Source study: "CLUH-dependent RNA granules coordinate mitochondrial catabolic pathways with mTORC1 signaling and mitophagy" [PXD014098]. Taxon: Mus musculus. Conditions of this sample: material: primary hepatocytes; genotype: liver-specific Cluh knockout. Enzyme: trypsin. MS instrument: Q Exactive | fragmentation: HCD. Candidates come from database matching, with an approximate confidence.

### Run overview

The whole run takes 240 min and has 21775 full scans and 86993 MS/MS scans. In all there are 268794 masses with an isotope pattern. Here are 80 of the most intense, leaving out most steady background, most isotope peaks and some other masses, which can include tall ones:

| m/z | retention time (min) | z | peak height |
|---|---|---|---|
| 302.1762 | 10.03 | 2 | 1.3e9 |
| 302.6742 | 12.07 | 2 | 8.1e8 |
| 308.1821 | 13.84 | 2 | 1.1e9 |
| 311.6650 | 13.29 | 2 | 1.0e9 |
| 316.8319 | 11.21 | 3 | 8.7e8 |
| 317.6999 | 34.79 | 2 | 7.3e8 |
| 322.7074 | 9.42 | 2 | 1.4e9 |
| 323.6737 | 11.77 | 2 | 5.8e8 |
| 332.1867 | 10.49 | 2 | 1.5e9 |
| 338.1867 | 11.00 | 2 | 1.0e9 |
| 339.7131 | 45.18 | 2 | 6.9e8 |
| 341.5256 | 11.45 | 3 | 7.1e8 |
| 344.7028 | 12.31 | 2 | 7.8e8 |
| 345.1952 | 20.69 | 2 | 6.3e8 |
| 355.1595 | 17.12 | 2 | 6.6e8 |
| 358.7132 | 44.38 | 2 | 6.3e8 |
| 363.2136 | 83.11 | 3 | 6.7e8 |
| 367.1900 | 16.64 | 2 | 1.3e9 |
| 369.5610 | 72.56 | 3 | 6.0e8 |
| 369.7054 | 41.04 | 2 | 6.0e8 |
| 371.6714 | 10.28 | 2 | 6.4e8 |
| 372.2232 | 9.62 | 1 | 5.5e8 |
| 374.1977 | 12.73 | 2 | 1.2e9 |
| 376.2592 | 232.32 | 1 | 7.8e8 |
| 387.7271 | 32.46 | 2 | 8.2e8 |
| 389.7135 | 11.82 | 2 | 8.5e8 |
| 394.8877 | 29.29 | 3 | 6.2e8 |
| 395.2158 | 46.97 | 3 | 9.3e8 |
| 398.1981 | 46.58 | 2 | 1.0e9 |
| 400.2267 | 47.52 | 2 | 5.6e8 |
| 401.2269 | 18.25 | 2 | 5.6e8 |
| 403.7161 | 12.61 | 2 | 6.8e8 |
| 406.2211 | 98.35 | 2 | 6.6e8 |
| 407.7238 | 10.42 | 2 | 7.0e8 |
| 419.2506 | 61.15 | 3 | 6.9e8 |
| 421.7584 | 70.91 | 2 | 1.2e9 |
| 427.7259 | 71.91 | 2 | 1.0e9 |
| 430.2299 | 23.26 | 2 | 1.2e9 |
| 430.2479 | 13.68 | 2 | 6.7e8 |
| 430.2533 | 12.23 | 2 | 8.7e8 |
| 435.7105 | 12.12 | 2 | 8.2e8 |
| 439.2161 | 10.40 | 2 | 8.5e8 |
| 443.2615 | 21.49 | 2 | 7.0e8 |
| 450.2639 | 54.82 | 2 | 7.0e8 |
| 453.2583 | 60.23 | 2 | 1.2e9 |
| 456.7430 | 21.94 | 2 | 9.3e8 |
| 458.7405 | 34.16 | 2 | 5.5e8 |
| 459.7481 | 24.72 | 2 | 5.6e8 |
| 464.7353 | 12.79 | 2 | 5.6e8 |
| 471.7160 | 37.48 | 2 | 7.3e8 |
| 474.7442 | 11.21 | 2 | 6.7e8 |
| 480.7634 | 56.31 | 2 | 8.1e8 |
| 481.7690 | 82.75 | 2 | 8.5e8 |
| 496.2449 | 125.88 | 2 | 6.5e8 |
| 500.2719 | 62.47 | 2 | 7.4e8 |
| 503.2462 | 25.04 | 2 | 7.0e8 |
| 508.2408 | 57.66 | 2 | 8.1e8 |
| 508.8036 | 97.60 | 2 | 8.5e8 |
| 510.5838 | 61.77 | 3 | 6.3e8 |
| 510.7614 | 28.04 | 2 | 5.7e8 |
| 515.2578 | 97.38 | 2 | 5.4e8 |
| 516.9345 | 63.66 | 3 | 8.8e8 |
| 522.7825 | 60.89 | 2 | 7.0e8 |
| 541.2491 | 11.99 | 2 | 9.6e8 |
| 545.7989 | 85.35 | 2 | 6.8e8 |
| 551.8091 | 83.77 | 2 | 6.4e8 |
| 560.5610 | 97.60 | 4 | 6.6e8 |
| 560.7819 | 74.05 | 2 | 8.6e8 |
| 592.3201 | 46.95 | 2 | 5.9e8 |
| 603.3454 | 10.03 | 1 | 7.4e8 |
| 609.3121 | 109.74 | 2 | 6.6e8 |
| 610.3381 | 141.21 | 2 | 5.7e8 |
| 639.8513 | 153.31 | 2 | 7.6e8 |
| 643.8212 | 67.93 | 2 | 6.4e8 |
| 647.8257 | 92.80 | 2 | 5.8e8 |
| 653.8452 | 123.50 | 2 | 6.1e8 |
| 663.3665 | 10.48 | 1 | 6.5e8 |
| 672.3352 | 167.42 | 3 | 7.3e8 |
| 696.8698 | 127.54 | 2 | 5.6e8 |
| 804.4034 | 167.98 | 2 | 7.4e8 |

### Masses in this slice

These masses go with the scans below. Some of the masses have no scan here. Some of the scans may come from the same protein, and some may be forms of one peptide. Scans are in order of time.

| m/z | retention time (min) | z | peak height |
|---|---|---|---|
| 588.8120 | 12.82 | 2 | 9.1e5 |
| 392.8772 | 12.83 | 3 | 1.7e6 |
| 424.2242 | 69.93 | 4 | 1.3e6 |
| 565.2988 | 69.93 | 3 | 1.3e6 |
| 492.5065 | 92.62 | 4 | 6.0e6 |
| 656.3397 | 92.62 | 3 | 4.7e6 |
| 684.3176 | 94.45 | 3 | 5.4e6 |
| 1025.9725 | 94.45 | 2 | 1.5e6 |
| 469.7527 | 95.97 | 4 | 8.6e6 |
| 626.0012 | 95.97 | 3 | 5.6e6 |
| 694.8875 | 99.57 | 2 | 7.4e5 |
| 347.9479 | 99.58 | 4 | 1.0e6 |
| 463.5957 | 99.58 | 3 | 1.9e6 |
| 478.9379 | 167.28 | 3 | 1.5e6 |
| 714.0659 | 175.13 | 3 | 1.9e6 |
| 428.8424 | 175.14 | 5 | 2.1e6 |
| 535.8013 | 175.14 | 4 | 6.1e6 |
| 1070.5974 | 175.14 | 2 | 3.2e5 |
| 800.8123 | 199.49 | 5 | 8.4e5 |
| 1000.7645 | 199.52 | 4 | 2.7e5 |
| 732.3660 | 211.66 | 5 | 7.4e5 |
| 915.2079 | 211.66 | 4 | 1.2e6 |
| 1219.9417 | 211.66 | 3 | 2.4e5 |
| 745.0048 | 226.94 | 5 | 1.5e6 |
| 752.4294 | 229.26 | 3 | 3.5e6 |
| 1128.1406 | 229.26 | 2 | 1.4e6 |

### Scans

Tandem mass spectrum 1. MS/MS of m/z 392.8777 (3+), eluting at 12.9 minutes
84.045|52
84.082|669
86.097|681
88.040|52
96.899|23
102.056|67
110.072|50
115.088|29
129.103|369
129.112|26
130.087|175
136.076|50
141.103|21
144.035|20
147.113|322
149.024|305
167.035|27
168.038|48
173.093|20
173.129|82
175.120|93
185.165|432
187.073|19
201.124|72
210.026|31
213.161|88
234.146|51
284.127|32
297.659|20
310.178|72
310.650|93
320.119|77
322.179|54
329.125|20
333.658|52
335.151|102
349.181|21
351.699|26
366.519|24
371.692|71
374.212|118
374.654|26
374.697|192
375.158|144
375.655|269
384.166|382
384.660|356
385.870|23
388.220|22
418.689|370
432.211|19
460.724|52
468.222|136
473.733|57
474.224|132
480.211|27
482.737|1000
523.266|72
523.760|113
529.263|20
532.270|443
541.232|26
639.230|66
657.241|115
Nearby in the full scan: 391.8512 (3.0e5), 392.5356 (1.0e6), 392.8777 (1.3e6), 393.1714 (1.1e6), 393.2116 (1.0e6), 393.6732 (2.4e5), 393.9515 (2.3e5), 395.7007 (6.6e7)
Best match: LVTDEC[+57.0215]RRK
Match confidence: 95%
Competing matches: none
Annotation:
84.045|52 "immonium E-H2O"
84.082|669 "immonium K-NH3"
86.097|681 "immonium L/I"
88.040|52 "immonium D"
96.899|23 "unassigned"
102.056|67 "immonium E"
110.072|50 "unassigned"
115.088|29 "unassigned"
129.103|369 "y1-H2O"
129.112|26 "unassigned"
130.087|175 "y1-NH3"
136.076|50 "unassigned"
141.103|21 "unassigned"
144.035|20 "unassigned"
147.113|322 "y1"
149.024|305 "unassigned"
167.035|27 "unassigned"
168.038|48 "unassigned"
173.093|20 "unassigned"
173.129|82 "internal-VT-CO"
175.120|93 "unassigned"
185.165|432 "a2"
187.073|19 "unassigned"
201.124|72 "internal-VT"
210.026|31 "unassigned"
213.161|88 "b2"
234.146|51 "unassigned"
284.127|32 "unassigned"
297.659|20 "unassigned"
310.178|72 "y4²⁺"
310.650|93 "unassigned"
320.119|77 "unassigned"
322.179|54 "unassigned"
329.125|20 "unassigned"
333.658|52 "unassigned"
335.151|102 "unassigned"
349.181|21 "unassigned"
351.699|26 "unassigned"
366.519|24 "unassigned"
371.692|71 "unassigned"
374.212|118 "unassigned"
374.654|26 "unassigned"
374.697|192 "y5²⁺"
375.158|144 "unassigned"
375.655|269 "unassigned"
384.166|382 "unassigned"
384.660|356 "unassigned"
385.870|23 "unassigned"
388.220|22 "unassigned"
418.689|370 "unassigned"
432.211|19 "y6²⁺"
460.724|52 "unassigned"
468.222|136 "unassigned"
473.733|57 "y7-H2O²⁺"
474.224|132 "y7-NH3²⁺"
480.211|27 "unassigned"
482.737|1000 "y7²⁺"
523.266|72 "y8-H2O²⁺"
523.760|113 "y8-NH3²⁺"
529.263|20 "unassigned"
532.270|443 "y8²⁺"
541.232|26 "unassigned"
639.230|66 "unassigned"
657.241|115 "unassigned"

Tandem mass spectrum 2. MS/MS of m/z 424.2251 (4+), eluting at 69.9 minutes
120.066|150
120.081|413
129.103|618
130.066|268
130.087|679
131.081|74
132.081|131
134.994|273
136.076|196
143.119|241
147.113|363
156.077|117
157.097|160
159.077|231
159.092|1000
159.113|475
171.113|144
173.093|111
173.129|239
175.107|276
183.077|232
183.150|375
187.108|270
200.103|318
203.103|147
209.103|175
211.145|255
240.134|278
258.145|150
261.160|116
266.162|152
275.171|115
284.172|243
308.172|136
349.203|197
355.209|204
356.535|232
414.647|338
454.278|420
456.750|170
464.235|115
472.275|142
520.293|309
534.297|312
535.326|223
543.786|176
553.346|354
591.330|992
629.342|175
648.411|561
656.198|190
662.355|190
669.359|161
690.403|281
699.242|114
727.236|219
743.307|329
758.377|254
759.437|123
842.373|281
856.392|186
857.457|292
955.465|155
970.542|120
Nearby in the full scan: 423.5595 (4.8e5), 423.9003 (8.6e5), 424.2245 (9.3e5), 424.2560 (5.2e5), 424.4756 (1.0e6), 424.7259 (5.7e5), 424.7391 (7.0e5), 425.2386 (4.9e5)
Best match: LGGEGGRGGDVWVVAHK
Match confidence: 99%
Competing matches: none
Annotation:
120.066|150 "unassigned"
120.081|413 "unassigned"
129.103|618 "y1-H2O"
130.066|268 "unassigned"
130.087|679 "y1-NH3"
131.081|74 "unassigned"
132.081|131 "unassigned"
134.994|273 "unassigned"
136.076|196 "unassigned"
143.119|241 "a2"
147.113|363 "y1"
156.077|117 "unassigned"
157.097|160 "unassigned"
159.077|231 "unassigned"
159.092|1000 "immonium W"
159.113|475 "unassigned"
171.113|144 "b2"
173.093|111 "unassigned"
173.129|239 "unassigned"
175.107|276 "unassigned"
183.077|232 "unassigned"
183.150|375 "unassigned"
187.108|270 "unassigned"
200.103|318 "unassigned"
203.103|147 "unassigned"
209.103|175 "unassigned"
211.145|255 "unassigned"
240.134|278 "unassigned"
258.145|150 "unassigned"
261.160|116 "unassigned"
266.162|152 "y2-H2O"
275.171|115 "unassigned"
284.172|243 "y2"
308.172|136 "internal-VAH"
349.203|197 "unassigned"
355.209|204 "y3"
356.535|232 "unassigned"
414.647|338 "unassigned"
454.278|420 "y4"
456.750|170 "unassigned"
464.235|115 "unassigned"
472.275|142 "unassigned"
520.293|309 "unassigned"
534.297|312 "unassigned"
535.326|223 "unassigned"
543.786|176 "unassigned"
553.346|354 "y5"
591.330|992 "unassigned"
629.342|175 "unassigned"
648.411|561 "unassigned"
656.198|190 "unassigned"
662.355|190 "unassigned"
669.359|161 "y13²⁺"
690.403|281 "unassigned"
699.242|114 "unassigned"
727.236|219 "unassigned"
743.307|329 "unassigned"
758.377|254 "unassigned"
759.437|123 "unassigned"
842.373|281 "unassigned"
856.392|186 "b10"
857.457|292 "unassigned"
955.465|155 "b11"
970.542|120 "unassigned"
Looks chimeric with: ASVATLMR/2 at m/z 424.74, with b2 159.077, b3 258.145, y4 520.293, y5 591.330, y6 690.403

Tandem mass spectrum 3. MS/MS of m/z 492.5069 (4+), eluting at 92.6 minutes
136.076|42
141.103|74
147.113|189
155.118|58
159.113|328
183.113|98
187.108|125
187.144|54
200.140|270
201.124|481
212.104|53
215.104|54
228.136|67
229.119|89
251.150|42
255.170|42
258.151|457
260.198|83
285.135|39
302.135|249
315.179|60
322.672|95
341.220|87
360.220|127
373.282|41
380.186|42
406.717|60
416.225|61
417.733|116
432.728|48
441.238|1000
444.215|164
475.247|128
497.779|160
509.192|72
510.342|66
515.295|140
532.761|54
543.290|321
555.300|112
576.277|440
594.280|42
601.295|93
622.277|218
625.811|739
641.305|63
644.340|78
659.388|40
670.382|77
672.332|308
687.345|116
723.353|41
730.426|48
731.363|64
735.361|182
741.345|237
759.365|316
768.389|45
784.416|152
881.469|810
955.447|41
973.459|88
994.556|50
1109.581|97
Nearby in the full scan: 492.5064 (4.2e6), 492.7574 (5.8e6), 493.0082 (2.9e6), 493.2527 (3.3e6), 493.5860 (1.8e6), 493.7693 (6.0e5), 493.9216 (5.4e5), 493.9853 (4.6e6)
Best match: ASREVESVDLPNC[+57.0215]HLIK
Match confidence: 99%
Competing matches: none
Annotation:
136.076|42 "unassigned"
141.103|74 "unassigned"
147.113|189 "y1"
155.118|58 "unassigned"
159.113|328 "internal-SV-CO"
183.113|98 "unassigned"
187.108|125 "internal-SV"
187.144|54 "y3²⁺"
200.140|270 "unassigned"
201.124|481 "internal-EV-CO"
212.104|53 "internal-PN"
215.104|54 "internal-VD"
228.136|67 "unassigned"
229.119|89 "internal-EV"
251.150|42 "internal-HL"
255.170|42 "unassigned"
258.151|457 "unassigned"
260.198|83 "y2"
285.135|39 "unassigned"
302.135|249 "internal-SVD"
315.179|60 "b3"
322.672|95 "unassigned"
341.220|87 "unassigned"
360.220|127 "unassigned"
373.282|41 "y3"
380.186|42 "b7²⁺"
406.717|60 "unassigned"
416.225|61 "unassigned"
417.733|116 "unassigned"
432.728|48 "y7-NH3²⁺"
441.238|1000 "y7²⁺"
444.215|164 "unassigned"
475.247|128 "unassigned"
497.779|160 "y8²⁺"
509.192|72 "internal-PNC[+57.0215]H"
510.342|66 "y4"
515.295|140 "a5"
532.761|54 "unassigned"
543.290|321 "b5"
555.300|112 "unassigned"
576.277|440 "unassigned"
594.280|42 "unassigned"
601.295|93 "unassigned"
622.277|218 "internal-PNC[+57.0215]HL"
625.811|739 "unassigned"
641.305|63 "unassigned"
644.340|78 "a6"
659.388|40 "unassigned"
670.382|77 "unassigned"
672.332|308 "b6"
687.345|116 "unassigned"
723.353|41 "unassigned"
730.426|48 "unassigned"
731.363|64 "unassigned"
735.361|182 "internal-PNC[+57.0215]HLI"
741.345|237 "unassigned"
759.365|316 "b7"
768.389|45 "unassigned"
784.416|152 "y6"
881.469|810 "y7"
955.447|41 "b9-H2O"
973.459|88 "b9"
994.556|50 "y8"
1109.581|97 "y9"

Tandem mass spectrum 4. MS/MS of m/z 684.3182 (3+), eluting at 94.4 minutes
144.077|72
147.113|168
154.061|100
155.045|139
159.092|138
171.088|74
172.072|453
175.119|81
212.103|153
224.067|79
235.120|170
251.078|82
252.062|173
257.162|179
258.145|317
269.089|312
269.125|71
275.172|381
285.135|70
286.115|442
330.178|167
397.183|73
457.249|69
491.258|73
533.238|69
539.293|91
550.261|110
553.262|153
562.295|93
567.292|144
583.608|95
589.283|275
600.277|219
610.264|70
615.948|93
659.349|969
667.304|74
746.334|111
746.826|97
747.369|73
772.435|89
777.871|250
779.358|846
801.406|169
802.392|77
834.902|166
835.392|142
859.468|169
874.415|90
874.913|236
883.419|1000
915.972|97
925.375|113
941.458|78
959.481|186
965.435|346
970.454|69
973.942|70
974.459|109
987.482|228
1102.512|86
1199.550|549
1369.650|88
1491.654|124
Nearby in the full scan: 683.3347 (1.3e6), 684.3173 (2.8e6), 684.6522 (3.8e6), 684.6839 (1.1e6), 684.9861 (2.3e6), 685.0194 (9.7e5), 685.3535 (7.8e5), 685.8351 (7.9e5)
Best match: NGNPNGQGLPHWPEYDQK
Match confidence: 99%
Competing matches: none
Annotation:
144.077|72 "a2"
147.113|168 "y1"
154.061|100 "b2-H2O"
155.045|139 "b2-NH3"
159.092|138 "immonium W"
171.088|74 "unassigned"
172.072|453 "b2"
175.119|81 "unassigned"
212.103|153 "internal-NP"
224.067|79 "unassigned"
235.120|170 "internal-PH"
251.078|82 "unassigned"
252.062|173 "unassigned"
257.162|179 "y2-H2O"
258.145|317 "y2-NH3"
269.089|312 "b3-NH3"
269.125|71 "internal-GNP"
275.172|381 "y2"
285.135|70 "unassigned"
286.115|442 "b3"
330.178|167 "unassigned"
397.183|73 "internal-PNGQ"
457.249|69 "unassigned"
491.258|73 "unassigned"
533.238|69 "unassigned"
539.293|91 "unassigned"
550.261|110 "unassigned"
553.262|153 "y4"
562.295|93 "unassigned"
567.292|144 "internal-PNGQGL"
583.608|95 "unassigned"
589.283|275 "y15³⁺"
600.277|219 "y9²⁺"
610.264|70 "unassigned"
615.948|93 "unassigned"
659.349|969 "unassigned"
667.304|74 "unassigned"
746.334|111 "unassigned"
746.826|97 "unassigned"
747.369|73 "unassigned"
772.435|89 "unassigned"
777.871|250 "y13²⁺"
779.358|846 "y6"
801.406|169 "unassigned"
802.392|77 "unassigned"
834.902|166 "unassigned"
835.392|142 "unassigned"
859.468|169 "unassigned"
874.415|90 "y15-H2O²⁺"
874.913|236 "y15-NH3²⁺"
883.419|1000 "y15²⁺"
915.972|97 "unassigned"
925.375|113 "unassigned"
941.458|78 "unassigned"
959.481|186 "unassigned"
965.435|346 "y7"
970.454|69 "unassigned"
973.942|70 "unassigned"
974.459|109 "unassigned"
987.482|228 "unassigned"
1102.512|86 "unassigned"
1199.550|549 "y9"
1369.650|88 "b13"
1491.654|124 "unassigned"

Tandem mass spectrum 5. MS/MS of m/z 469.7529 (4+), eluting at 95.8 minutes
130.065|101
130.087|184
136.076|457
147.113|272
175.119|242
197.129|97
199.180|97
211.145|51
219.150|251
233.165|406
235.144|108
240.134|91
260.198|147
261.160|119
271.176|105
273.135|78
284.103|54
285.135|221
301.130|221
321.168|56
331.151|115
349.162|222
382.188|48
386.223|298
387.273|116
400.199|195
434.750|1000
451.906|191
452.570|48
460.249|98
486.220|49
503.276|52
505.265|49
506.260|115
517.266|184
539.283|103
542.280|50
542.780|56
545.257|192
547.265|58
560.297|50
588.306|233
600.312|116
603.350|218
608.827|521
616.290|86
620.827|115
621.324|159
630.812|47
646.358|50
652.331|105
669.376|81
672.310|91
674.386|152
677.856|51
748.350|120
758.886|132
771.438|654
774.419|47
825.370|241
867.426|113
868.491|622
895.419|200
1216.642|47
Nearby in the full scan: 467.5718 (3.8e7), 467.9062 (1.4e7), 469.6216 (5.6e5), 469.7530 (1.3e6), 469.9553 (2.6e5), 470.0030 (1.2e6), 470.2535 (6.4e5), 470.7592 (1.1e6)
Best match: LFVYHPNHPPASEVLR
Match confidence: 99%
Competing matches: none
Annotation:
130.065|101 "unassigned"
130.087|184 "unassigned"
136.076|457 "immonium Y"
147.113|272 "unassigned"
175.119|242 "y1"
197.129|97 "unassigned"
199.180|97 "unassigned"
211.145|51 "unassigned"
219.150|251 "unassigned"
233.165|406 "a2"
235.144|108 "unassigned"
240.134|91 "unassigned"
260.198|147 "unassigned"
261.160|119 "b2"
271.176|105 "y2-NH3"
273.135|78 "internal-YH-CO"
284.103|54 "unassigned"
285.135|221 "unassigned"
301.130|221 "internal-YH"
321.168|56 "unassigned"
331.151|115 "unassigned"
349.162|222 "internal-HPN"
382.188|48 "unassigned"
386.223|298 "y7²⁺"
387.273|116 "y3"
400.199|195 "internal-VYH"
434.750|1000 "y8²⁺"
451.906|191 "y12³⁺"
452.570|48 "unassigned"
460.249|98 "unassigned"
486.220|49 "internal-HPNH"
503.276|52 "y9²⁺"
505.265|49 "unassigned"
506.260|115 "y13³⁺"
517.266|184 "unassigned"
539.283|103 "y14³⁺"
542.280|50 "unassigned"
542.780|56 "unassigned"
545.257|192 "unassigned"
547.265|58 "internal-FVYH"
560.297|50 "y10²⁺"
588.306|233 "y15³⁺"
600.312|116 "y11-NH3²⁺"
603.350|218 "y5"
608.827|521 "y11²⁺"
616.290|86 "unassigned"
620.827|115 "unassigned"
621.324|159 "unassigned"
630.812|47 "unassigned"
646.358|50 "unassigned"
652.331|105 "unassigned"
669.376|81 "unassigned"
672.310|91 "unassigned"
674.386|152 "y6"
677.856|51 "unassigned"
748.350|120 "unassigned"
758.886|132 "y13²⁺"
771.438|654 "y7"
774.419|47 "unassigned"
825.370|241 "unassigned"
867.426|113 "unassigned"
868.491|622 "y8"
895.419|200 "unassigned"
1216.642|47 "y11"

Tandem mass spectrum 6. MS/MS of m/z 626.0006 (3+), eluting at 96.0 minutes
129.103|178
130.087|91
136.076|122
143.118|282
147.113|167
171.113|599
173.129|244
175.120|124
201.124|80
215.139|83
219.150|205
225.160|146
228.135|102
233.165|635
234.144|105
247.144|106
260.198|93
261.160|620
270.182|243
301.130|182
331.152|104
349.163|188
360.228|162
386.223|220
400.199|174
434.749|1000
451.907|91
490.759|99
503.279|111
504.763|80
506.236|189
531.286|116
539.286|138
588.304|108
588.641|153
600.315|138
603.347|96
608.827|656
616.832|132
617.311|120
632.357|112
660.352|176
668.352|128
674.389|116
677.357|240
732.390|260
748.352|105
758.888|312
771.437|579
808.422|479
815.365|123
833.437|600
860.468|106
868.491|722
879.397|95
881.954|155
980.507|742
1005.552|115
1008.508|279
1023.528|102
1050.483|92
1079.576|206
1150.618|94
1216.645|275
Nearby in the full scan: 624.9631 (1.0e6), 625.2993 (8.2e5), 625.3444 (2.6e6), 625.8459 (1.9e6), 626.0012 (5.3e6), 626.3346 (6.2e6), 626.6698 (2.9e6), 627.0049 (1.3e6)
The same neutral mass as scan 5, at another charge and at about the same time. Recurring here: scan 5's y8, y8²⁺, y9²⁺, y11, y11²⁺, y13²⁺, y14³⁺ and y15³⁺.
Best match: LFVYHPNHPPASEVLR
Match confidence: 99%
Competing matches: none
Annotation:
129.103|178 "unassigned"
130.087|91 "unassigned"
136.076|122 "immonium Y"
143.118|282 "unassigned"
147.113|167 "unassigned"
171.113|599 "unassigned"
173.129|244 "unassigned"
175.120|124 "y1"
201.124|80 "unassigned"
215.139|83 "unassigned"
219.150|205 "internal-FV-CO"
225.160|146 "unassigned"
228.135|102 "unassigned"
233.165|635 "a2"
234.144|105 "unassigned"
247.144|106 "internal-FV"
260.198|93 "unassigned"
261.160|620 "b2"
270.182|243 "unassigned"
301.130|182 "internal-YH"
331.152|104 "unassigned"
349.163|188 "internal-HPN"
360.228|162 "b3"
386.223|220 "y7²⁺"
400.199|174 "internal-VYH"
434.749|1000 "y8²⁺"
451.907|91 "unassigned"
490.759|99 "unassigned"
503.279|111 "y9²⁺"
504.763|80 "b8²⁺"
506.236|189 "unassigned"
531.286|116 "unassigned"
539.286|138 "y14³⁺"
588.304|108 "y15³⁺"
588.641|153 "y15³⁺+i"
600.315|138 "y11-NH3²⁺"
603.347|96 "y5"
608.827|656 "y11²⁺"
616.832|132 "unassigned"
617.311|120 "unassigned"
632.357|112 "a5"
660.352|176 "b5"
668.352|128 "y12-H2O²⁺"
674.389|116 "y6"
677.357|240 "y12²⁺"
732.390|260 "unassigned"
748.352|105 "unassigned"
758.888|312 "y13²⁺"
771.437|579 "y7"
808.422|479 "y14²⁺"
815.365|123 "unassigned"
833.437|600 "unassigned"
860.468|106 "unassigned"
868.491|722 "y8"
879.397|95 "unassigned"
881.954|155 "y15²⁺"
980.507|742 "unassigned"
1005.552|115 "y9"
1008.508|279 "b8"
1023.528|102 "unassigned"
1050.483|92 "unassigned"
1079.576|206 "unassigned"
1150.618|94 "unassigned"
1216.645|275 "y11"
Looks chimeric with: VAVFTANASEIK/2 at m/z 625.34, with y1 147.113, b2 171.113, y2 260.198, b3 270.182, y7 732.390, y8 833.437, y9 980.507, y10 1079.576, y11 1150.618

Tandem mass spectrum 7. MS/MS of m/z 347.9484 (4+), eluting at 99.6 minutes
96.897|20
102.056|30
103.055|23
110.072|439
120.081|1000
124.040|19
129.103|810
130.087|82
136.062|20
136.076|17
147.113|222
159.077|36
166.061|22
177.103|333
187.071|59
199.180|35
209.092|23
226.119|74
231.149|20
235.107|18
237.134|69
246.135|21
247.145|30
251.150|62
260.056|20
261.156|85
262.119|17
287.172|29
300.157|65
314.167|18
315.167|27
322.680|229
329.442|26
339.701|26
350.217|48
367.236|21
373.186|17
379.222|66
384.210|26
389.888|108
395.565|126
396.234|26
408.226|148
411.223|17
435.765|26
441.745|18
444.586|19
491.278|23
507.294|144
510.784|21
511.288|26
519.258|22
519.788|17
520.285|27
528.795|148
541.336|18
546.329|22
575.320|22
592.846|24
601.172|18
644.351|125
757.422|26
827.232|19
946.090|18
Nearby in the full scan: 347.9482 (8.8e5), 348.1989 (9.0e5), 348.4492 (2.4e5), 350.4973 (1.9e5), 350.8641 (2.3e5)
Best match: GFKGELIHVFNK
Match confidence: 99%
Competing matches: none
Annotation:
96.897|20 "unassigned"
102.056|30 "immonium E"
103.055|23 "unassigned"
110.072|439 "immonium H"
120.081|1000 "immonium F"
124.040|19 "unassigned"
129.103|810 "y1-H2O"
130.087|82 "y1-NH3"
136.062|20 "unassigned"
136.076|17 "unassigned"
147.113|222 "y1"
159.077|36 "internal-GE-CO"
166.061|22 "unassigned"
177.103|333 "a2"
187.071|59 "internal-GE"
199.180|35 "unassigned"
209.092|23 "unassigned"
226.119|74 "unassigned"
231.149|20 "unassigned"
235.107|18 "unassigned"
237.134|69 "internal-HV"
246.135|21 "unassigned"
247.145|30 "internal-VF"
251.150|62 "internal-IH"
260.056|20 "unassigned"
261.156|85 "y2"
262.119|17 "internal-FN"
287.172|29 "unassigned"
300.157|65 "internal-GEL"
314.167|18 "y5-NH3²⁺"
315.167|27 "internal-KGE"
322.680|229 "y5²⁺"
329.442|26 "unassigned"
339.701|26 "unassigned"
350.217|48 "internal-IHV"
367.236|21 "unassigned"
373.186|17 "b4-NH3"
379.222|66 "y6²⁺"
384.210|26 "unassigned"
389.888|108 "unassigned"
395.565|126 "y10³⁺"
396.234|26 "unassigned"
408.226|148 "y3"
411.223|17 "unassigned"
435.765|26 "y7²⁺"
441.745|18 "b8²⁺"
444.586|19 "y11³⁺"
491.278|23 "b9²⁺"
507.294|144 "y4"
510.784|21 "unassigned"
511.288|26 "unassigned"
519.258|22 "b5"
519.788|17 "y9-H2O²⁺"
520.285|27 "y9-NH3²⁺"
528.795|148 "y9²⁺"
541.336|18 "unassigned"
546.329|22 "unassigned"
575.320|22 "unassigned"
592.846|24 "y10²⁺"
601.172|18 "unassigned"
644.351|125 "y5"
757.422|26 "unassigned"
827.232|19 "unassigned"
946.090|18 "unassigned"

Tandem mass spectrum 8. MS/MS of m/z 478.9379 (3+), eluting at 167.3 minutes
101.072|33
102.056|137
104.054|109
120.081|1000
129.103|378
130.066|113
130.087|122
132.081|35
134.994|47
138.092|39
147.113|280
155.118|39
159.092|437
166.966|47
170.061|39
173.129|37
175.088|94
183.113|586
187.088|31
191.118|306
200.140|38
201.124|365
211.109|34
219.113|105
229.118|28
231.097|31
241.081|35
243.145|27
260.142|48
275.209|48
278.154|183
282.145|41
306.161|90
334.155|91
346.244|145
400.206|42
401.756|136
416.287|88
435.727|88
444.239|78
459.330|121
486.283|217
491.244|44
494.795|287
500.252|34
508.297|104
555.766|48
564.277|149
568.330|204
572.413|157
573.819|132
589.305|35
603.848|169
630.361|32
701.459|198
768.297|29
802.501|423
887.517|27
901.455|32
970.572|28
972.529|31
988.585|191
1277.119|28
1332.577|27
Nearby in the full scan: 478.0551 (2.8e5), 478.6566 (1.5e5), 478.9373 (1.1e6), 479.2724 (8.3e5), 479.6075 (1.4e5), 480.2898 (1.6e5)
Best match: EVAFWTELLAKK
Match confidence: 99%
Competing matches: none
Annotation:
101.072|33 "unassigned"
102.056|137 "a1"
104.054|109 "unassigned"
120.081|1000 "immonium F"
129.103|378 "y1-H2O"
130.066|113 "unassigned"
130.087|122 "y1-NH3"
132.081|35 "unassigned"
134.994|47 "unassigned"
138.092|39 "unassigned"
147.113|280 "y1"
155.118|39 "unassigned"
159.092|437 "immonium W"
166.966|47 "unassigned"
170.061|39 "unassigned"
173.129|37 "unassigned"
175.088|94 "unassigned"
183.113|586 "unassigned"
187.088|31 "unassigned"
191.118|306 "internal-AF-CO"
200.140|38 "internal-AK"
201.124|365 "a2"
211.109|34 "b2-H2O"
219.113|105 "internal-AF"
229.118|28 "b2"
231.097|31 "internal-TE"
241.081|35 "unassigned"
243.145|27 "unassigned"
260.142|48 "unassigned"
275.209|48 "y2"
278.154|183 "unassigned"
282.145|41 "b3-H2O"
306.161|90 "internal-FW-CO"
334.155|91 "internal-FW"
346.244|145 "y3"
400.206|42 "unassigned"
401.756|136 "y7²⁺"
416.287|88 "unassigned"
435.727|88 "unassigned"
444.239|78 "unassigned"
459.330|121 "y4"
486.283|217 "y8-NH3²⁺"
491.244|44 "unassigned"
494.795|287 "y8²⁺"
500.252|34 "unassigned"
508.297|104 "unassigned"
555.766|48 "unassigned"
564.277|149 "unassigned"
568.330|204 "y9²⁺"
572.413|157 "y5"
573.819|132 "unassigned"
589.305|35 "unassigned"
603.848|169 "y10²⁺"
630.361|32 "unassigned"
701.459|198 "y6"
768.297|29 "unassigned"
802.501|423 "y7"
887.517|27 "unassigned"
901.455|32 "unassigned"
970.572|28 "y8-H2O"
972.529|31 "unassigned"
988.585|191 "y8"
1277.119|28 "unassigned"
1332.577|27 "unassigned"

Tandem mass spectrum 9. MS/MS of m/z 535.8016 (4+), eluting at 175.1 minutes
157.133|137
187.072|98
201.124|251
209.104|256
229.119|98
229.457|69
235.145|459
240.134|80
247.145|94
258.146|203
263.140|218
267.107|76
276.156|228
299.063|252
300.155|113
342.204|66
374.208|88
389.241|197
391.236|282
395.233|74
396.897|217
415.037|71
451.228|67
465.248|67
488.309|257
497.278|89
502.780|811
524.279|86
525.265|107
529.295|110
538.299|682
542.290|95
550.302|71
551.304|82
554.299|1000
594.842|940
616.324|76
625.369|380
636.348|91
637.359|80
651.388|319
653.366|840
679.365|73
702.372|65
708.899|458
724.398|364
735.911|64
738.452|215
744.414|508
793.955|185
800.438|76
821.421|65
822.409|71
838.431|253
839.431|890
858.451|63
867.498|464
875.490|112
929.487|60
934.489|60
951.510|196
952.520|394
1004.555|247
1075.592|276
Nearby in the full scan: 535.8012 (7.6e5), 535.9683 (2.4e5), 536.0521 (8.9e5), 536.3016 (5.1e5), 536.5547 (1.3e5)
Best match: KYVYVADILAHEIHVLEK
Match confidence: 99%
Competing matches: none
Annotation:
157.133|137 "unassigned"
187.072|98 "internal-AD"
201.124|251 "internal-DI-CO"
209.104|256 "internal-AH"
229.119|98 "internal-DI"
229.457|69 "unassigned"
235.145|459 "internal-YV-CO"
240.134|80 "unassigned"
247.145|94 "unassigned"
258.146|203 "y2-H2O"
263.140|218 "internal-YV"
267.107|76 "internal-HE"
276.156|228 "y2"
299.063|252 "unassigned"
300.155|113 "internal-ADI"
342.204|66 "internal-DIL"
374.208|88 "b3-NH3"
389.241|197 "y3"
391.236|282 "b3"
395.233|74 "unassigned"
396.897|217 "y10³⁺"
415.037|71 "unassigned"
451.228|67 "unassigned"
465.248|67 "unassigned"
488.309|257 "y4"
497.278|89 "unassigned"
502.780|811 "y8²⁺"
524.279|86 "unassigned"
525.265|107 "unassigned"
529.295|110 "y9-H2O²⁺"
538.299|682 "y9²⁺"
542.290|95 "unassigned"
550.302|71 "unassigned"
551.304|82 "unassigned"
554.299|1000 "b4"
594.842|940 "y10²⁺"
616.324|76 "unassigned"
625.369|380 "y5"
636.348|91 "b5-NH3"
637.359|80 "b11²⁺"
651.388|319 "y11²⁺"
653.366|840 "b5"
679.365|73 "unassigned"
702.372|65 "unassigned"
708.899|458 "y12²⁺"
724.398|364 "b6"
735.911|64 "y13-NH3²⁺"
738.452|215 "y6"
744.414|508 "y13²⁺"
793.955|185 "y14²⁺"
800.438|76 "unassigned"
821.421|65 "b7-H2O"
822.409|71 "b7-NH3"
838.431|253 "unassigned"
839.431|890 "b7"
858.451|63 "unassigned"
867.498|464 "y7"
875.490|112 "y15²⁺"
929.487|60 "unassigned"
934.489|60 "unassigned"
951.510|196 "unassigned"
952.520|394 "b8"
1004.555|247 "y8"
1075.592|276 "y9"

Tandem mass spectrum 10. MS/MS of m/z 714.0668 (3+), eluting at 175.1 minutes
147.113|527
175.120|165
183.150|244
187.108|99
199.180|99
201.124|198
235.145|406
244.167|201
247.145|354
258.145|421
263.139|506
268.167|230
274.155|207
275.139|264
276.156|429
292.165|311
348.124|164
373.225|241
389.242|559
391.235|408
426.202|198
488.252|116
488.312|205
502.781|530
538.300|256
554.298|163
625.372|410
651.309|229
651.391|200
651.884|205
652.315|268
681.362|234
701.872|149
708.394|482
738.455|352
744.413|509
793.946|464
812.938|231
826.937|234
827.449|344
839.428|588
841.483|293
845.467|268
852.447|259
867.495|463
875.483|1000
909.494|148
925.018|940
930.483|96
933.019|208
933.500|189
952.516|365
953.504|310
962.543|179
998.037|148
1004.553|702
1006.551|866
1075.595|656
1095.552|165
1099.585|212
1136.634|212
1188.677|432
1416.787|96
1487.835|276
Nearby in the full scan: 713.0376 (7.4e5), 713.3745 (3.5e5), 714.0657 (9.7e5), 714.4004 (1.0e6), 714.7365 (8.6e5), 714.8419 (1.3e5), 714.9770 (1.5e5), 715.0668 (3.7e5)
The same neutral mass as scan 9, at another charge and at about the same time. Shared peaks include that scan's y8, y8²⁺, y9, y9²⁺, y11²⁺, y13²⁺, y14²⁺ and y15²⁺.
Best match: KYVYVADILAHEIHVLEK
Match confidence: 99%
Competing matches: none
Annotation:
147.113|527 "y1"
175.120|165 "unassigned"
183.150|244 "unassigned"
187.108|99 "unassigned"
199.180|99 "unassigned"
201.124|198 "unassigned"
235.145|406 "internal-YV-CO"
244.167|201 "unassigned"
247.145|354 "unassigned"
258.145|421 "y2-H2O"
263.139|506 "internal-YV"
268.167|230 "unassigned"
274.155|207 "b2-H2O"
275.139|264 "b2-NH3"
276.156|429 "y2"
292.165|311 "b2"
348.124|164 "unassigned"
373.225|241 "b3-H2O"
389.242|559 "y3"
391.235|408 "b3"
426.202|198 "internal-YVY"
488.252|116 "unassigned"
488.312|205 "y4"
502.781|530 "y8²⁺"
538.300|256 "y9²⁺"
554.298|163 "b4"
625.372|410 "y5"
651.309|229 "unassigned"
651.391|200 "y11²⁺"
651.884|205 "unassigned"
652.315|268 "unassigned"
681.362|234 "unassigned"
701.872|149 "b12²⁺"
708.394|482 "p-NH3³⁺"
738.455|352 "y6"
744.413|509 "y13²⁺"
793.946|464 "y14²⁺"
812.938|231 "unassigned"
826.937|234 "b14²⁺"
827.449|344 "unassigned"
839.428|588 "b7"
841.483|293 "unassigned"
845.467|268 "unassigned"
852.447|259 "unassigned"
867.495|463 "y7"
875.483|1000 "y15²⁺"
909.494|148 "unassigned"
925.018|940 "y16²⁺"
930.483|96 "unassigned"
933.019|208 "b16²⁺"
933.500|189 "unassigned"
952.516|365 "b8"
953.504|310 "unassigned"
962.543|179 "unassigned"
998.037|148 "y17-NH3²⁺"
1004.553|702 "y8"
1006.551|866 "y17²⁺"
1075.595|656 "y9"
1095.552|165 "unassigned"
1099.585|212 "unassigned"
1136.634|212 "b10"
1188.677|432 "y10"
1416.787|96 "y12"
1487.835|276 "y13"

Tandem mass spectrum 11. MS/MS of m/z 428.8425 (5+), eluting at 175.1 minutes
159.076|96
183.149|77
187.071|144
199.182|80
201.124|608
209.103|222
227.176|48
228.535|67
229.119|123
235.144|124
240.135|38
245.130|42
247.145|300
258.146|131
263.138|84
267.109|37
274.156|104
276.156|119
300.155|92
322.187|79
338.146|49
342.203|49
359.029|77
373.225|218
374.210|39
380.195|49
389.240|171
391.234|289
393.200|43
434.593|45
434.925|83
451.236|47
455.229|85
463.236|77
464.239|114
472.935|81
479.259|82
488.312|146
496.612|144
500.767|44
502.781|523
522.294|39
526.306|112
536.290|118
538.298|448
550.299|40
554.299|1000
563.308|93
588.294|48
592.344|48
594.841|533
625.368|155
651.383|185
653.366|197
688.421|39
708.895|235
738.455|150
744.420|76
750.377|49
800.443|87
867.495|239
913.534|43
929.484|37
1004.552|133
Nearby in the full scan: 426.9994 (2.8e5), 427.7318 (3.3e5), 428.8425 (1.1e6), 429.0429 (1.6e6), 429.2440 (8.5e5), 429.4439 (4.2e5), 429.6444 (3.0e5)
The same neutral mass as scan 9, in a different charge state and at about the same time. Recurring here: that scan's y7, y8, y8²⁺, y9²⁺, y10²⁺, y11²⁺, y12²⁺ and y13²⁺.
Best match: KYVYVADILAHEIHVLEK
Match confidence: 99%
Competing matches: none
Annotation:
159.076|96 "internal-AD-CO"
183.149|77 "unassigned"
187.071|144 "internal-AD"
199.182|80 "internal-IL-CO"
201.124|608 "internal-DI-CO"
209.103|222 "internal-AH"
227.176|48 "internal-IL"
228.535|67 "unassigned"
229.119|123 "internal-DI"
235.144|124 "internal-YV-CO"
240.135|38 "unassigned"
245.130|42 "unassigned"
247.145|300 "unassigned"
258.146|131 "y2-H2O"
263.138|84 "internal-YV"
267.109|37 "internal-HE"
274.156|104 "b2-H2O"
276.156|119 "y2"
300.155|92 "internal-ADI"
322.187|79 "internal-LAH"
338.146|49 "internal-AHE"
342.203|49 "internal-DIL"
359.029|77 "unassigned"
373.225|218 "b3-H2O"
374.210|39 "b3-NH3"
380.195|49 "internal-HEI"
389.240|171 "y3"
391.234|289 "b3"
393.200|43 "unassigned"
434.593|45 "y11³⁺"
434.925|83 "unassigned"
451.236|47 "unassigned"
455.229|85 "unassigned"
463.236|77 "unassigned"
464.239|114 "unassigned"
472.935|81 "y12³⁺"
479.259|82 "internal-EIHV"
488.312|146 "y4"
496.612|144 "y13³⁺"
500.767|44 "unassigned"
502.781|523 "y8²⁺"
522.294|39 "unassigned"
526.306|112 "a4"
536.290|118 "b4-H2O"
538.298|448 "y9²⁺"
550.299|40 "unassigned"
554.299|1000 "b4"
563.308|93 "unassigned"
588.294|48 "unassigned"
592.344|48 "unassigned"
594.841|533 "y10²⁺"
625.368|155 "y5"
651.383|185 "y11²⁺"
653.366|197 "b5"
688.421|39 "unassigned"
708.895|235 "y12²⁺"
738.455|150 "y6"
744.420|76 "y13²⁺"
750.377|49 "unassigned"
800.443|87 "unassigned"
867.495|239 "y7"
913.534|43 "unassigned"
929.484|37 "unassigned"
1004.552|133 "y8"

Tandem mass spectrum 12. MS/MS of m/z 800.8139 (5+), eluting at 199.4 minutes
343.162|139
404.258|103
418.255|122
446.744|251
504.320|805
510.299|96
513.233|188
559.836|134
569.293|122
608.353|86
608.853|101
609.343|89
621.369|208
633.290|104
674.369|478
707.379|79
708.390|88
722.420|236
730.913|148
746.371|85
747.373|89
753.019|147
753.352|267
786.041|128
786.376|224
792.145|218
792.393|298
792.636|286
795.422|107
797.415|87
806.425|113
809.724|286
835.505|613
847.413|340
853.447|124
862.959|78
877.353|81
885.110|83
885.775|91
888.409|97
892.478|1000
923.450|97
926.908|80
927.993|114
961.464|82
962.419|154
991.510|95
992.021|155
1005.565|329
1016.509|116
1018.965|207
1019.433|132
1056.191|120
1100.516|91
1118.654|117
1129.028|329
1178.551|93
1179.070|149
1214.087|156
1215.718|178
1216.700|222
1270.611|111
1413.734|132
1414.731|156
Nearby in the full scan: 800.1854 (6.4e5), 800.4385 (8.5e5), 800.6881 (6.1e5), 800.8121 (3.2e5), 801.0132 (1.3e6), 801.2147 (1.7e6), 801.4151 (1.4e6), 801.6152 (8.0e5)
Best match: TIKHELLPSVNDIIAVGPTHFYATNDHYFSDPFLK
Match confidence: 90%
Competing matches: none
Annotation:
343.162|139 "internal-NDI"
404.258|103 "unassigned"
418.255|122 "b7²⁺"
446.744|251 "unassigned"
504.320|805 "y4"
510.299|96 "b9²⁺"
513.233|188 "internal-PSVND"
559.836|134 "b10²⁺"
569.293|122 "unassigned"
608.353|86 "unassigned"
608.853|101 "unassigned"
609.343|89 "b5"
621.369|208 "unassigned"
633.290|104 "unassigned"
674.369|478 "b12²⁺"
707.379|79 "unassigned"
708.390|88 "unassigned"
722.420|236 "b6"
730.913|148 "b13²⁺"
746.371|85 "unassigned"
747.373|89 "unassigned"
753.019|147 "y19³⁺"
753.352|267 "y19³⁺+i"
786.041|128 "y20³⁺"
786.376|224 "y20³⁺+i"
792.145|218 "unassigned"
792.393|298 "unassigned"
792.636|286 "unassigned"
795.422|107 "unassigned"
797.415|87 "p-NH3⁵⁺"
806.425|113 "unassigned"
809.724|286 "y21³⁺"
835.505|613 "b7"
847.413|340 "y22³⁺"
853.447|124 "y7"
862.959|78 "unassigned"
877.353|81 "unassigned"
885.110|83 "y23³⁺"
885.775|91 "unassigned"
888.409|97 "unassigned"
892.478|1000 "unassigned"
923.450|97 "y24³⁺"
926.908|80 "unassigned"
927.993|114 "unassigned"
961.464|82 "y25³⁺"
962.419|154 "unassigned"
991.510|95 "unassigned"
992.021|155 "unassigned"
1005.565|329 "unassigned"
1016.509|116 "y8"
1018.965|207 "unassigned"
1019.433|132 "unassigned"
1056.191|120 "unassigned"
1100.516|91 "y18²⁺"
1118.654|117 "b10"
1129.028|329 "y19²⁺"
1178.551|93 "y20²⁺"
1179.070|149 "unassigned"
1214.087|156 "y21²⁺"
1215.718|178 "unassigned"
1216.700|222 "unassigned"
1270.611|111 "y22²⁺"
1413.734|132 "unassigned"
1414.731|156 "unassigned"

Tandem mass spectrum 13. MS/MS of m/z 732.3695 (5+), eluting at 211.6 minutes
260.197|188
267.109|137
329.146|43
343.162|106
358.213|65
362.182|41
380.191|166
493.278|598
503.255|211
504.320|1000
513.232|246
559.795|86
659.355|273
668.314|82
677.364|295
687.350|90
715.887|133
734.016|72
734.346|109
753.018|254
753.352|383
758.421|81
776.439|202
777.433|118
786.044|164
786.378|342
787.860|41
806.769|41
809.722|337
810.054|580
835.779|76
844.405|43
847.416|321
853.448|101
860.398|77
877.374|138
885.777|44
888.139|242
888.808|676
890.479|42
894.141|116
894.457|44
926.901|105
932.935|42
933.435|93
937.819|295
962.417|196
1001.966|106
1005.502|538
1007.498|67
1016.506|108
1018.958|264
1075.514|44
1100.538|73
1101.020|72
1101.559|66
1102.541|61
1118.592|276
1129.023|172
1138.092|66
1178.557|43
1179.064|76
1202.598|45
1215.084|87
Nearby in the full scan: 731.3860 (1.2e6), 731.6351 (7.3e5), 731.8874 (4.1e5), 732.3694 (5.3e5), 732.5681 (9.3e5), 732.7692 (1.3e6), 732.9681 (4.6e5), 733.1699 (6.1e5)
Compared with scan 12, this peptide measures about 342.22 Da lighter. The peaks in common include that scan's y7, y8, y19²⁺, y19³⁺, y20²⁺, y20³⁺, y21³⁺ and y22³⁺. Shifted by that mass, divided by the ion's charge: scan 12's b6 to 380.191 (b3 here), b7 to 493.278 (b4 here), b10 to 776.439 (b7 here), b12²⁺ to 503.255 (b9²⁺ here), b13²⁺ to 559.795 (b10²⁺ here).
Best match: HELLPSVNDIIAVGPTHFYATNDHYFSDPFLK
Match confidence: 99%
Competing matches: none
Annotation:
260.197|188 "y2"
267.109|137 "b2"
329.146|43 "internal-VND"
343.162|106 "internal-NDI"
358.213|65 "internal-PFL"
362.182|41 "b3-H2O"
380.191|166 "b3"
493.278|598 "b4"
503.255|211 "b9²⁺"
504.320|1000 "y4"
513.232|246 "internal-PSVND"
559.795|86 "b10²⁺"
659.355|273 "b6-H2O"
668.314|82 "unassigned"
677.364|295 "b6"
687.350|90 "unassigned"
715.887|133 "unassigned"
734.016|72 "y18³⁺"
734.346|109 "y18³⁺+i"
753.018|254 "y19³⁺"
753.352|383 "y19³⁺+i"
758.421|81 "b7-H2O"
776.439|202 "b7"
777.433|118 "unassigned"
786.044|164 "y20³⁺"
786.378|342 "y20³⁺+i"
787.860|41 "unassigned"
806.769|41 "unassigned"
809.722|337 "y21³⁺"
810.054|580 "y21³⁺+i"
835.779|76 "unassigned"
844.405|43 "unassigned"
847.416|321 "y22³⁺"
853.448|101 "y7"
860.398|77 "unassigned"
877.374|138 "unassigned"
885.777|44 "unassigned"
888.139|242 "unassigned"
888.808|676 "unassigned"
890.479|42 "b8"
894.141|116 "unassigned"
894.457|44 "unassigned"
926.901|105 "unassigned"
932.935|42 "y15²⁺"
933.435|93 "y15²⁺+i"
937.819|295 "unassigned"
962.417|196 "unassigned"
1001.966|106 "unassigned"
1005.502|538 "b9"
1007.498|67 "unassigned"
1016.506|108 "y8"
1018.958|264 "unassigned"
1075.514|44 "unassigned"
1100.538|73 "unassigned"
1101.020|72 "unassigned"
1101.559|66 "b10-NH3"
1102.541|61 "unassigned"
1118.592|276 "b10"
1129.023|172 "y19²⁺"
1138.092|66 "unassigned"
1178.557|43 "y20²⁺"
1179.064|76 "y20²⁺+i"
1202.598|45 "unassigned"
1215.084|87 "unassigned"

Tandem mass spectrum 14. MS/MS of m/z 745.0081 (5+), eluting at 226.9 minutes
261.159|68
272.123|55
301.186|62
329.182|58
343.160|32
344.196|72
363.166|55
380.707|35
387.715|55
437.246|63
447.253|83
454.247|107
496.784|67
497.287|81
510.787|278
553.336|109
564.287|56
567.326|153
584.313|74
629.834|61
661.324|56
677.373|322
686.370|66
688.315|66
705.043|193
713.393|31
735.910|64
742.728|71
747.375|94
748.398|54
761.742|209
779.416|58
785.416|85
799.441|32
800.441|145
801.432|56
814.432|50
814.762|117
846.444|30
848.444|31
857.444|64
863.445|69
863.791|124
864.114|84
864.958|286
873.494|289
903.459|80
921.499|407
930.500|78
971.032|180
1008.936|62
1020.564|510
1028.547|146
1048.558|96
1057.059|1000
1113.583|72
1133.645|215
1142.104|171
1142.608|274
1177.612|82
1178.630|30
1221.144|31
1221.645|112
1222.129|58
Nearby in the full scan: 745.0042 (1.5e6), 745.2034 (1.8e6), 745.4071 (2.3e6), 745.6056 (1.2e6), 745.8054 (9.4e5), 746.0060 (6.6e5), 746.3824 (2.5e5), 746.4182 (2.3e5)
Best match: LQQHGIPVFIFSAGIGDVLEEVIRQAGVYHSNVK
Match confidence: 90%
Competing matches: none
Annotation:
261.159|68 "internal-FI"
272.123|55 "internal-GDV"
301.186|62 "unassigned"
329.182|58 "internal-SAGI"
343.160|32 "internal-GIGD"
344.196|72 "internal-PVF"
363.166|55 "internal-FSAG"
380.707|35 "unassigned"
387.715|55 "b7²⁺"
437.246|63 "b8²⁺"
447.253|83 "y4"
454.247|107 "unassigned"
496.784|67 "unassigned"
497.287|81 "unassigned"
510.787|278 "b9²⁺"
553.336|109 "unassigned"
564.287|56 "b5"
567.326|153 "b10²⁺"
584.313|74 "y5"
629.834|61 "y11²⁺"
661.324|56 "unassigned"
677.373|322 "b6"
686.370|66 "y12²⁺"
688.315|66 "unassigned"
705.043|193 "y19³⁺"
713.393|31 "unassigned"
735.910|64 "y13²⁺"
742.728|71 "y20³⁺"
747.375|94 "y6"
748.398|54 "b14²⁺"
761.742|209 "y21³⁺"
779.416|58 "unassigned"
785.416|85 "y22³⁺"
799.441|32 "unassigned"
800.441|145 "y14²⁺"
801.432|56 "unassigned"
814.432|50 "y23³⁺"
814.762|117 "y23³⁺+i"
846.444|30 "y7"
848.444|31 "unassigned"
857.444|64 "unassigned"
863.445|69 "y24³⁺"
863.791|124 "unassigned"
864.114|84 "unassigned"
864.958|286 "y15²⁺"
873.494|289 "b8"
903.459|80 "y8"
921.499|407 "y16²⁺"
930.500|78 "unassigned"
971.032|180 "y17²⁺"
1008.936|62 "unassigned"
1020.564|510 "b9"
1028.547|146 "y18²⁺"
1048.558|96 "y19-NH3²⁺"
1057.059|1000 "y19²⁺"
1113.583|72 "y20²⁺"
1133.645|215 "b10"
1142.104|171 "y21²⁺"
1142.608|274 "y21²⁺+i"
1177.612|82 "y22²⁺"
1178.630|30 "unassigned"
1221.144|31 "y23²⁺"
1221.645|112 "unassigned"
1222.129|58 "unassigned"

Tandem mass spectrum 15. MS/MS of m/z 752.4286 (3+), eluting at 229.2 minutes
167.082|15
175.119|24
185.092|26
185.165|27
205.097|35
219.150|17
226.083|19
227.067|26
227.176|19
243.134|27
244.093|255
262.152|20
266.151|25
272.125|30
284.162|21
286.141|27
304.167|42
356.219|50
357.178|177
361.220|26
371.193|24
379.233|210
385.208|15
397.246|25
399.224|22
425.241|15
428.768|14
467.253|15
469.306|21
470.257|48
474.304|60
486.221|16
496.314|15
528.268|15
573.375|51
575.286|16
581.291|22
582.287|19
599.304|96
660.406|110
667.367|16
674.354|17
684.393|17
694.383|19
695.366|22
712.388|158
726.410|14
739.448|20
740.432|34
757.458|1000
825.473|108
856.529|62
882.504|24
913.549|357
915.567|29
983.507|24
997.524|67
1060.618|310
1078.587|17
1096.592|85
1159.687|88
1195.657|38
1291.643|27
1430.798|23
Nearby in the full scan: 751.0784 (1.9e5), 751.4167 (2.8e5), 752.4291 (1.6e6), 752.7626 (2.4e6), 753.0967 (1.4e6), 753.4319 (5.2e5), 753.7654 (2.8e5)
Best match: DQLLELIGDVVFGVPSVIVSR
Match confidence: 99%
Competing matches: none
Annotation:
167.082|15 "internal-PS-H2O"
175.119|24 "y1"
185.092|26 "internal-PS"
185.165|27 "unassigned"
205.097|35 "internal-FG"
219.150|17 "unassigned"
226.083|19 "b2-H2O"
227.067|26 "b2-NH3"
227.176|19 "internal-LL"
243.134|27 "internal-LE"
244.093|255 "b2"
262.152|20 "y2"
266.151|25 "internal-VPS-H2O"
272.125|30 "internal-GDV"
284.162|21 "internal-VPS"
286.141|27 "internal-IGD"
304.167|42 "internal-VFG"
356.219|50 "internal-LLE"
357.178|177 "b3"
361.220|26 "y3"
371.193|24 "internal-GDVV"
379.233|210 "y7²⁺"
385.208|15 "internal-IGDV"
397.246|25 "internal-PSVI"
399.224|22 "internal-LIGD"
425.241|15 "unassigned"
428.768|14 "y8²⁺"
467.253|15 "unassigned"
469.306|21 "internal-LLEL"
470.257|48 "b4"
474.304|60 "y4"
486.221|16 "unassigned"
496.314|15 "internal-PSVIV"
528.268|15 "unassigned"
573.375|51 "y5"
575.286|16 "unassigned"
581.291|22 "b5-H2O"
582.287|19 "unassigned"
599.304|96 "b5"
660.406|110 "y6"
667.367|16 "unassigned"
674.354|17 "unassigned"
684.393|17 "a6"
694.383|19 "b6-H2O"
695.366|22 "b6-NH3"
712.388|158 "b6"
726.410|14 "unassigned"
739.448|20 "y7-H2O"
740.432|34 "y7-NH3"
757.458|1000 "y7"
825.473|108 "b7"
856.529|62 "y8"
882.504|24 "b8"
913.549|357 "y9"
915.567|29 "unassigned"
983.507|24 "unassigned"
997.524|67 "b9"
1060.618|310 "y10"
1078.587|17 "b10-H2O"
1096.592|85 "b10"
1159.687|88 "y11"
1195.657|38 "b11"
1291.643|27 "unassigned"
1430.798|23 "y14"

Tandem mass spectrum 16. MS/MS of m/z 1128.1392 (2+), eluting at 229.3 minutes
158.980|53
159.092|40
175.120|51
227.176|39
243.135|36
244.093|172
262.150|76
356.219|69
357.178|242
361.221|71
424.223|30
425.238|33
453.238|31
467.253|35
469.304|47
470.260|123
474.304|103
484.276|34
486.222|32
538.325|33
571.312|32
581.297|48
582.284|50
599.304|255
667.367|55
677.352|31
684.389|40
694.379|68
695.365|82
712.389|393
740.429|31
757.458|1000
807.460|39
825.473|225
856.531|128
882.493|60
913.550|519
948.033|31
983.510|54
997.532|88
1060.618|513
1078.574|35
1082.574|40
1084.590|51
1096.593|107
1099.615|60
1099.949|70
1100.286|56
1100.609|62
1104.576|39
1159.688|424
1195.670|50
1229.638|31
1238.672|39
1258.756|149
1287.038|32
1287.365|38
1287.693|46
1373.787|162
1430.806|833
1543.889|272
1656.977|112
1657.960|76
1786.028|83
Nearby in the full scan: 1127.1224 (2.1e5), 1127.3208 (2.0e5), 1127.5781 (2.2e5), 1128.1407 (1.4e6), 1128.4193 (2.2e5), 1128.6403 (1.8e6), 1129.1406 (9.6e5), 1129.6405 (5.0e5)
Same neutral mass as scan 15, in a different charge state and at about the same time. Recurring here: scan 15's y3, y4, y7, y8, y9, y10, y11 and y14.
Best match: DQLLELIGDVVFGVPSVIVSR
Match confidence: 99%
Competing matches: none
Annotation:
158.980|53 "unassigned"
159.092|40 "unassigned"
175.120|51 "y1"
227.176|39 "internal-LL"
243.135|36 "internal-LE"
244.093|172 "b2"
262.150|76 "y2"
356.219|69 "internal-LLE"
357.178|242 "b3"
361.221|71 "y3"
424.223|30 "unassigned"
425.238|33 "unassigned"
453.238|31 "b4-NH3"
467.253|35 "unassigned"
469.304|47 "internal-LLEL"
470.260|123 "b4"
474.304|103 "y4"
484.276|34 "internal-QLLE"
486.222|32 "unassigned"
538.325|33 "unassigned"
571.312|32 "a5"
581.297|48 "b5-H2O"
582.284|50 "b5-NH3"
599.304|255 "b5"
667.367|55 "unassigned"
677.352|31 "unassigned"
684.389|40 "unassigned"
694.379|68 "b6-H2O"
695.365|82 "b6-NH3"
712.389|393 "b6"
740.429|31 "y7-NH3"
757.458|1000 "y7"
807.460|39 "b7-H2O"
825.473|225 "b7"
856.531|128 "y8"
882.493|60 "b8"
913.550|519 "y9"
948.033|31 "unassigned"
983.510|54 "unassigned"
997.532|88 "b9"
1060.618|513 "y10"
1078.574|35 "b10-H2O"
1082.574|40 "unassigned"
1084.590|51 "unassigned"
1096.593|107 "b10"
1099.615|60 "unassigned"
1099.949|70 "unassigned"
1100.286|56 "unassigned"
1100.609|62 "unassigned"
1104.576|39 "unassigned"
1159.688|424 "y11"
1195.670|50 "b11"
1229.638|31 "unassigned"
1238.672|39 "unassigned"
1258.756|149 "y12"
1287.038|32 "unassigned"
1287.365|38 "unassigned"
1287.693|46 "unassigned"
1373.787|162 "y13"
1430.806|833 "y14"
1543.889|272 "y15"
1656.977|112 "y16"
1657.960|76 "unassigned"
1786.028|83 "y17"

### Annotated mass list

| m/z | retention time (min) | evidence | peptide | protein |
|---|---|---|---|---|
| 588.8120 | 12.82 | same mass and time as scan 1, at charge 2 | LVTDEC[+57.0215]RRK | Nt5c3a |
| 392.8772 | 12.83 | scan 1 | LVTDEC[+57.0215]RRK | Nt5c3a |
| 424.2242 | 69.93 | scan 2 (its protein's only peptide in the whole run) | LGGEGGRGGDVWVVAHK | Gtpbp10 (rests on one peptide) |
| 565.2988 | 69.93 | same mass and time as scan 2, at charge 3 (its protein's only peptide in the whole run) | LGGEGGRGGDVWVVAHK | Gtpbp10 (rests on one peptide) |
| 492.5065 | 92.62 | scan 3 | ASREVESVDLPNC[+57.0215]HLIK | Pon2 |
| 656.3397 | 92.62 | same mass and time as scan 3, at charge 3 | ASREVESVDLPNC[+57.0215]HLIK | Pon2 |
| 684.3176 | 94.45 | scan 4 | NGNPNGQGLPHWPEYDQK | Ces1e |
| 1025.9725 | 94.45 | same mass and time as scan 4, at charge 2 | NGNPNGQGLPHWPEYDQK | Ces1e |
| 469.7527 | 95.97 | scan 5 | LFVYHPNHPPASEVLR | Pon2 |
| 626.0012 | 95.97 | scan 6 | LFVYHPNHPPASEVLR | Pon2 |
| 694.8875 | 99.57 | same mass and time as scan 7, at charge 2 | GFKGELIHVFNK | Nt5c3a |
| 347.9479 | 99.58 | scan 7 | GFKGELIHVFNK | Nt5c3a |
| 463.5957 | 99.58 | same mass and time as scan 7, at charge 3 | GFKGELIHVFNK | Nt5c3a |
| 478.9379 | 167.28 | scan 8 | EVAFWTELLAKK | Ces1e |
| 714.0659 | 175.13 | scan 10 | KYVYVADILAHEIHVLEK | Pon2 |
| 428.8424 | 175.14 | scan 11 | KYVYVADILAHEIHVLEK | Pon2 |
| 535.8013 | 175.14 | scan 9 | KYVYVADILAHEIHVLEK | Pon2 |
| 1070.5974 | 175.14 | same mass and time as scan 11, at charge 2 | KYVYVADILAHEIHVLEK | Pon2 |
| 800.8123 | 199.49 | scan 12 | TIKHELLPSVNDIIAVGPTHFYATNDHYFSDPFLK | Pon2 |
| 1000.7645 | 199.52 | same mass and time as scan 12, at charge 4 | TIKHELLPSVNDIIAVGPTHFYATNDHYFSDPFLK | Pon2 |
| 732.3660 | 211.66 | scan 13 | HELLPSVNDIIAVGPTHFYATNDHYFSDPFLK | Pon2 |
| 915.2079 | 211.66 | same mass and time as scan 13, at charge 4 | HELLPSVNDIIAVGPTHFYATNDHYFSDPFLK | Pon2 |
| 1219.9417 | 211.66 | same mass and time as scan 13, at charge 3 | HELLPSVNDIIAVGPTHFYATNDHYFSDPFLK | Pon2 |
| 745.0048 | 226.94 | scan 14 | LQQHGIPVFIFSAGIGDVLEEVIRQAGVYHSNVK | Nt5c3a |
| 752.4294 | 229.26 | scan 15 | DQLLELIGDVVFGVPSVIVSR | Ces1e |
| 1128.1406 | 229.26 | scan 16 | DQLLELIGDVVFGVPSVIVSR | Ces1e |

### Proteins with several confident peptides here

- Scans 1, 7 and 14: 3 peptides of Cytosolic 5'-nucleotidase 3A (Nt5c3a, Q9D020). These scans cover residues 110-118, 187-220 and 236-247 of its 331 residues.
- Scans 3, 5, 6, 9, 10, 11, 12 and 13: 5 peptides of Serum paraoxonase/arylesterase 2 (Pon2, Q62086). These scans cover residues 30-46, 157-191, 232-249 and 290-305 of its 354 residues.
- Scans 4, 8, 15 and 16: 3 peptides of Carboxylesterase 1E (Ces1e, Q64176). These scans cover residues 414-434, 505-522 and 542-553 of its 562 residues.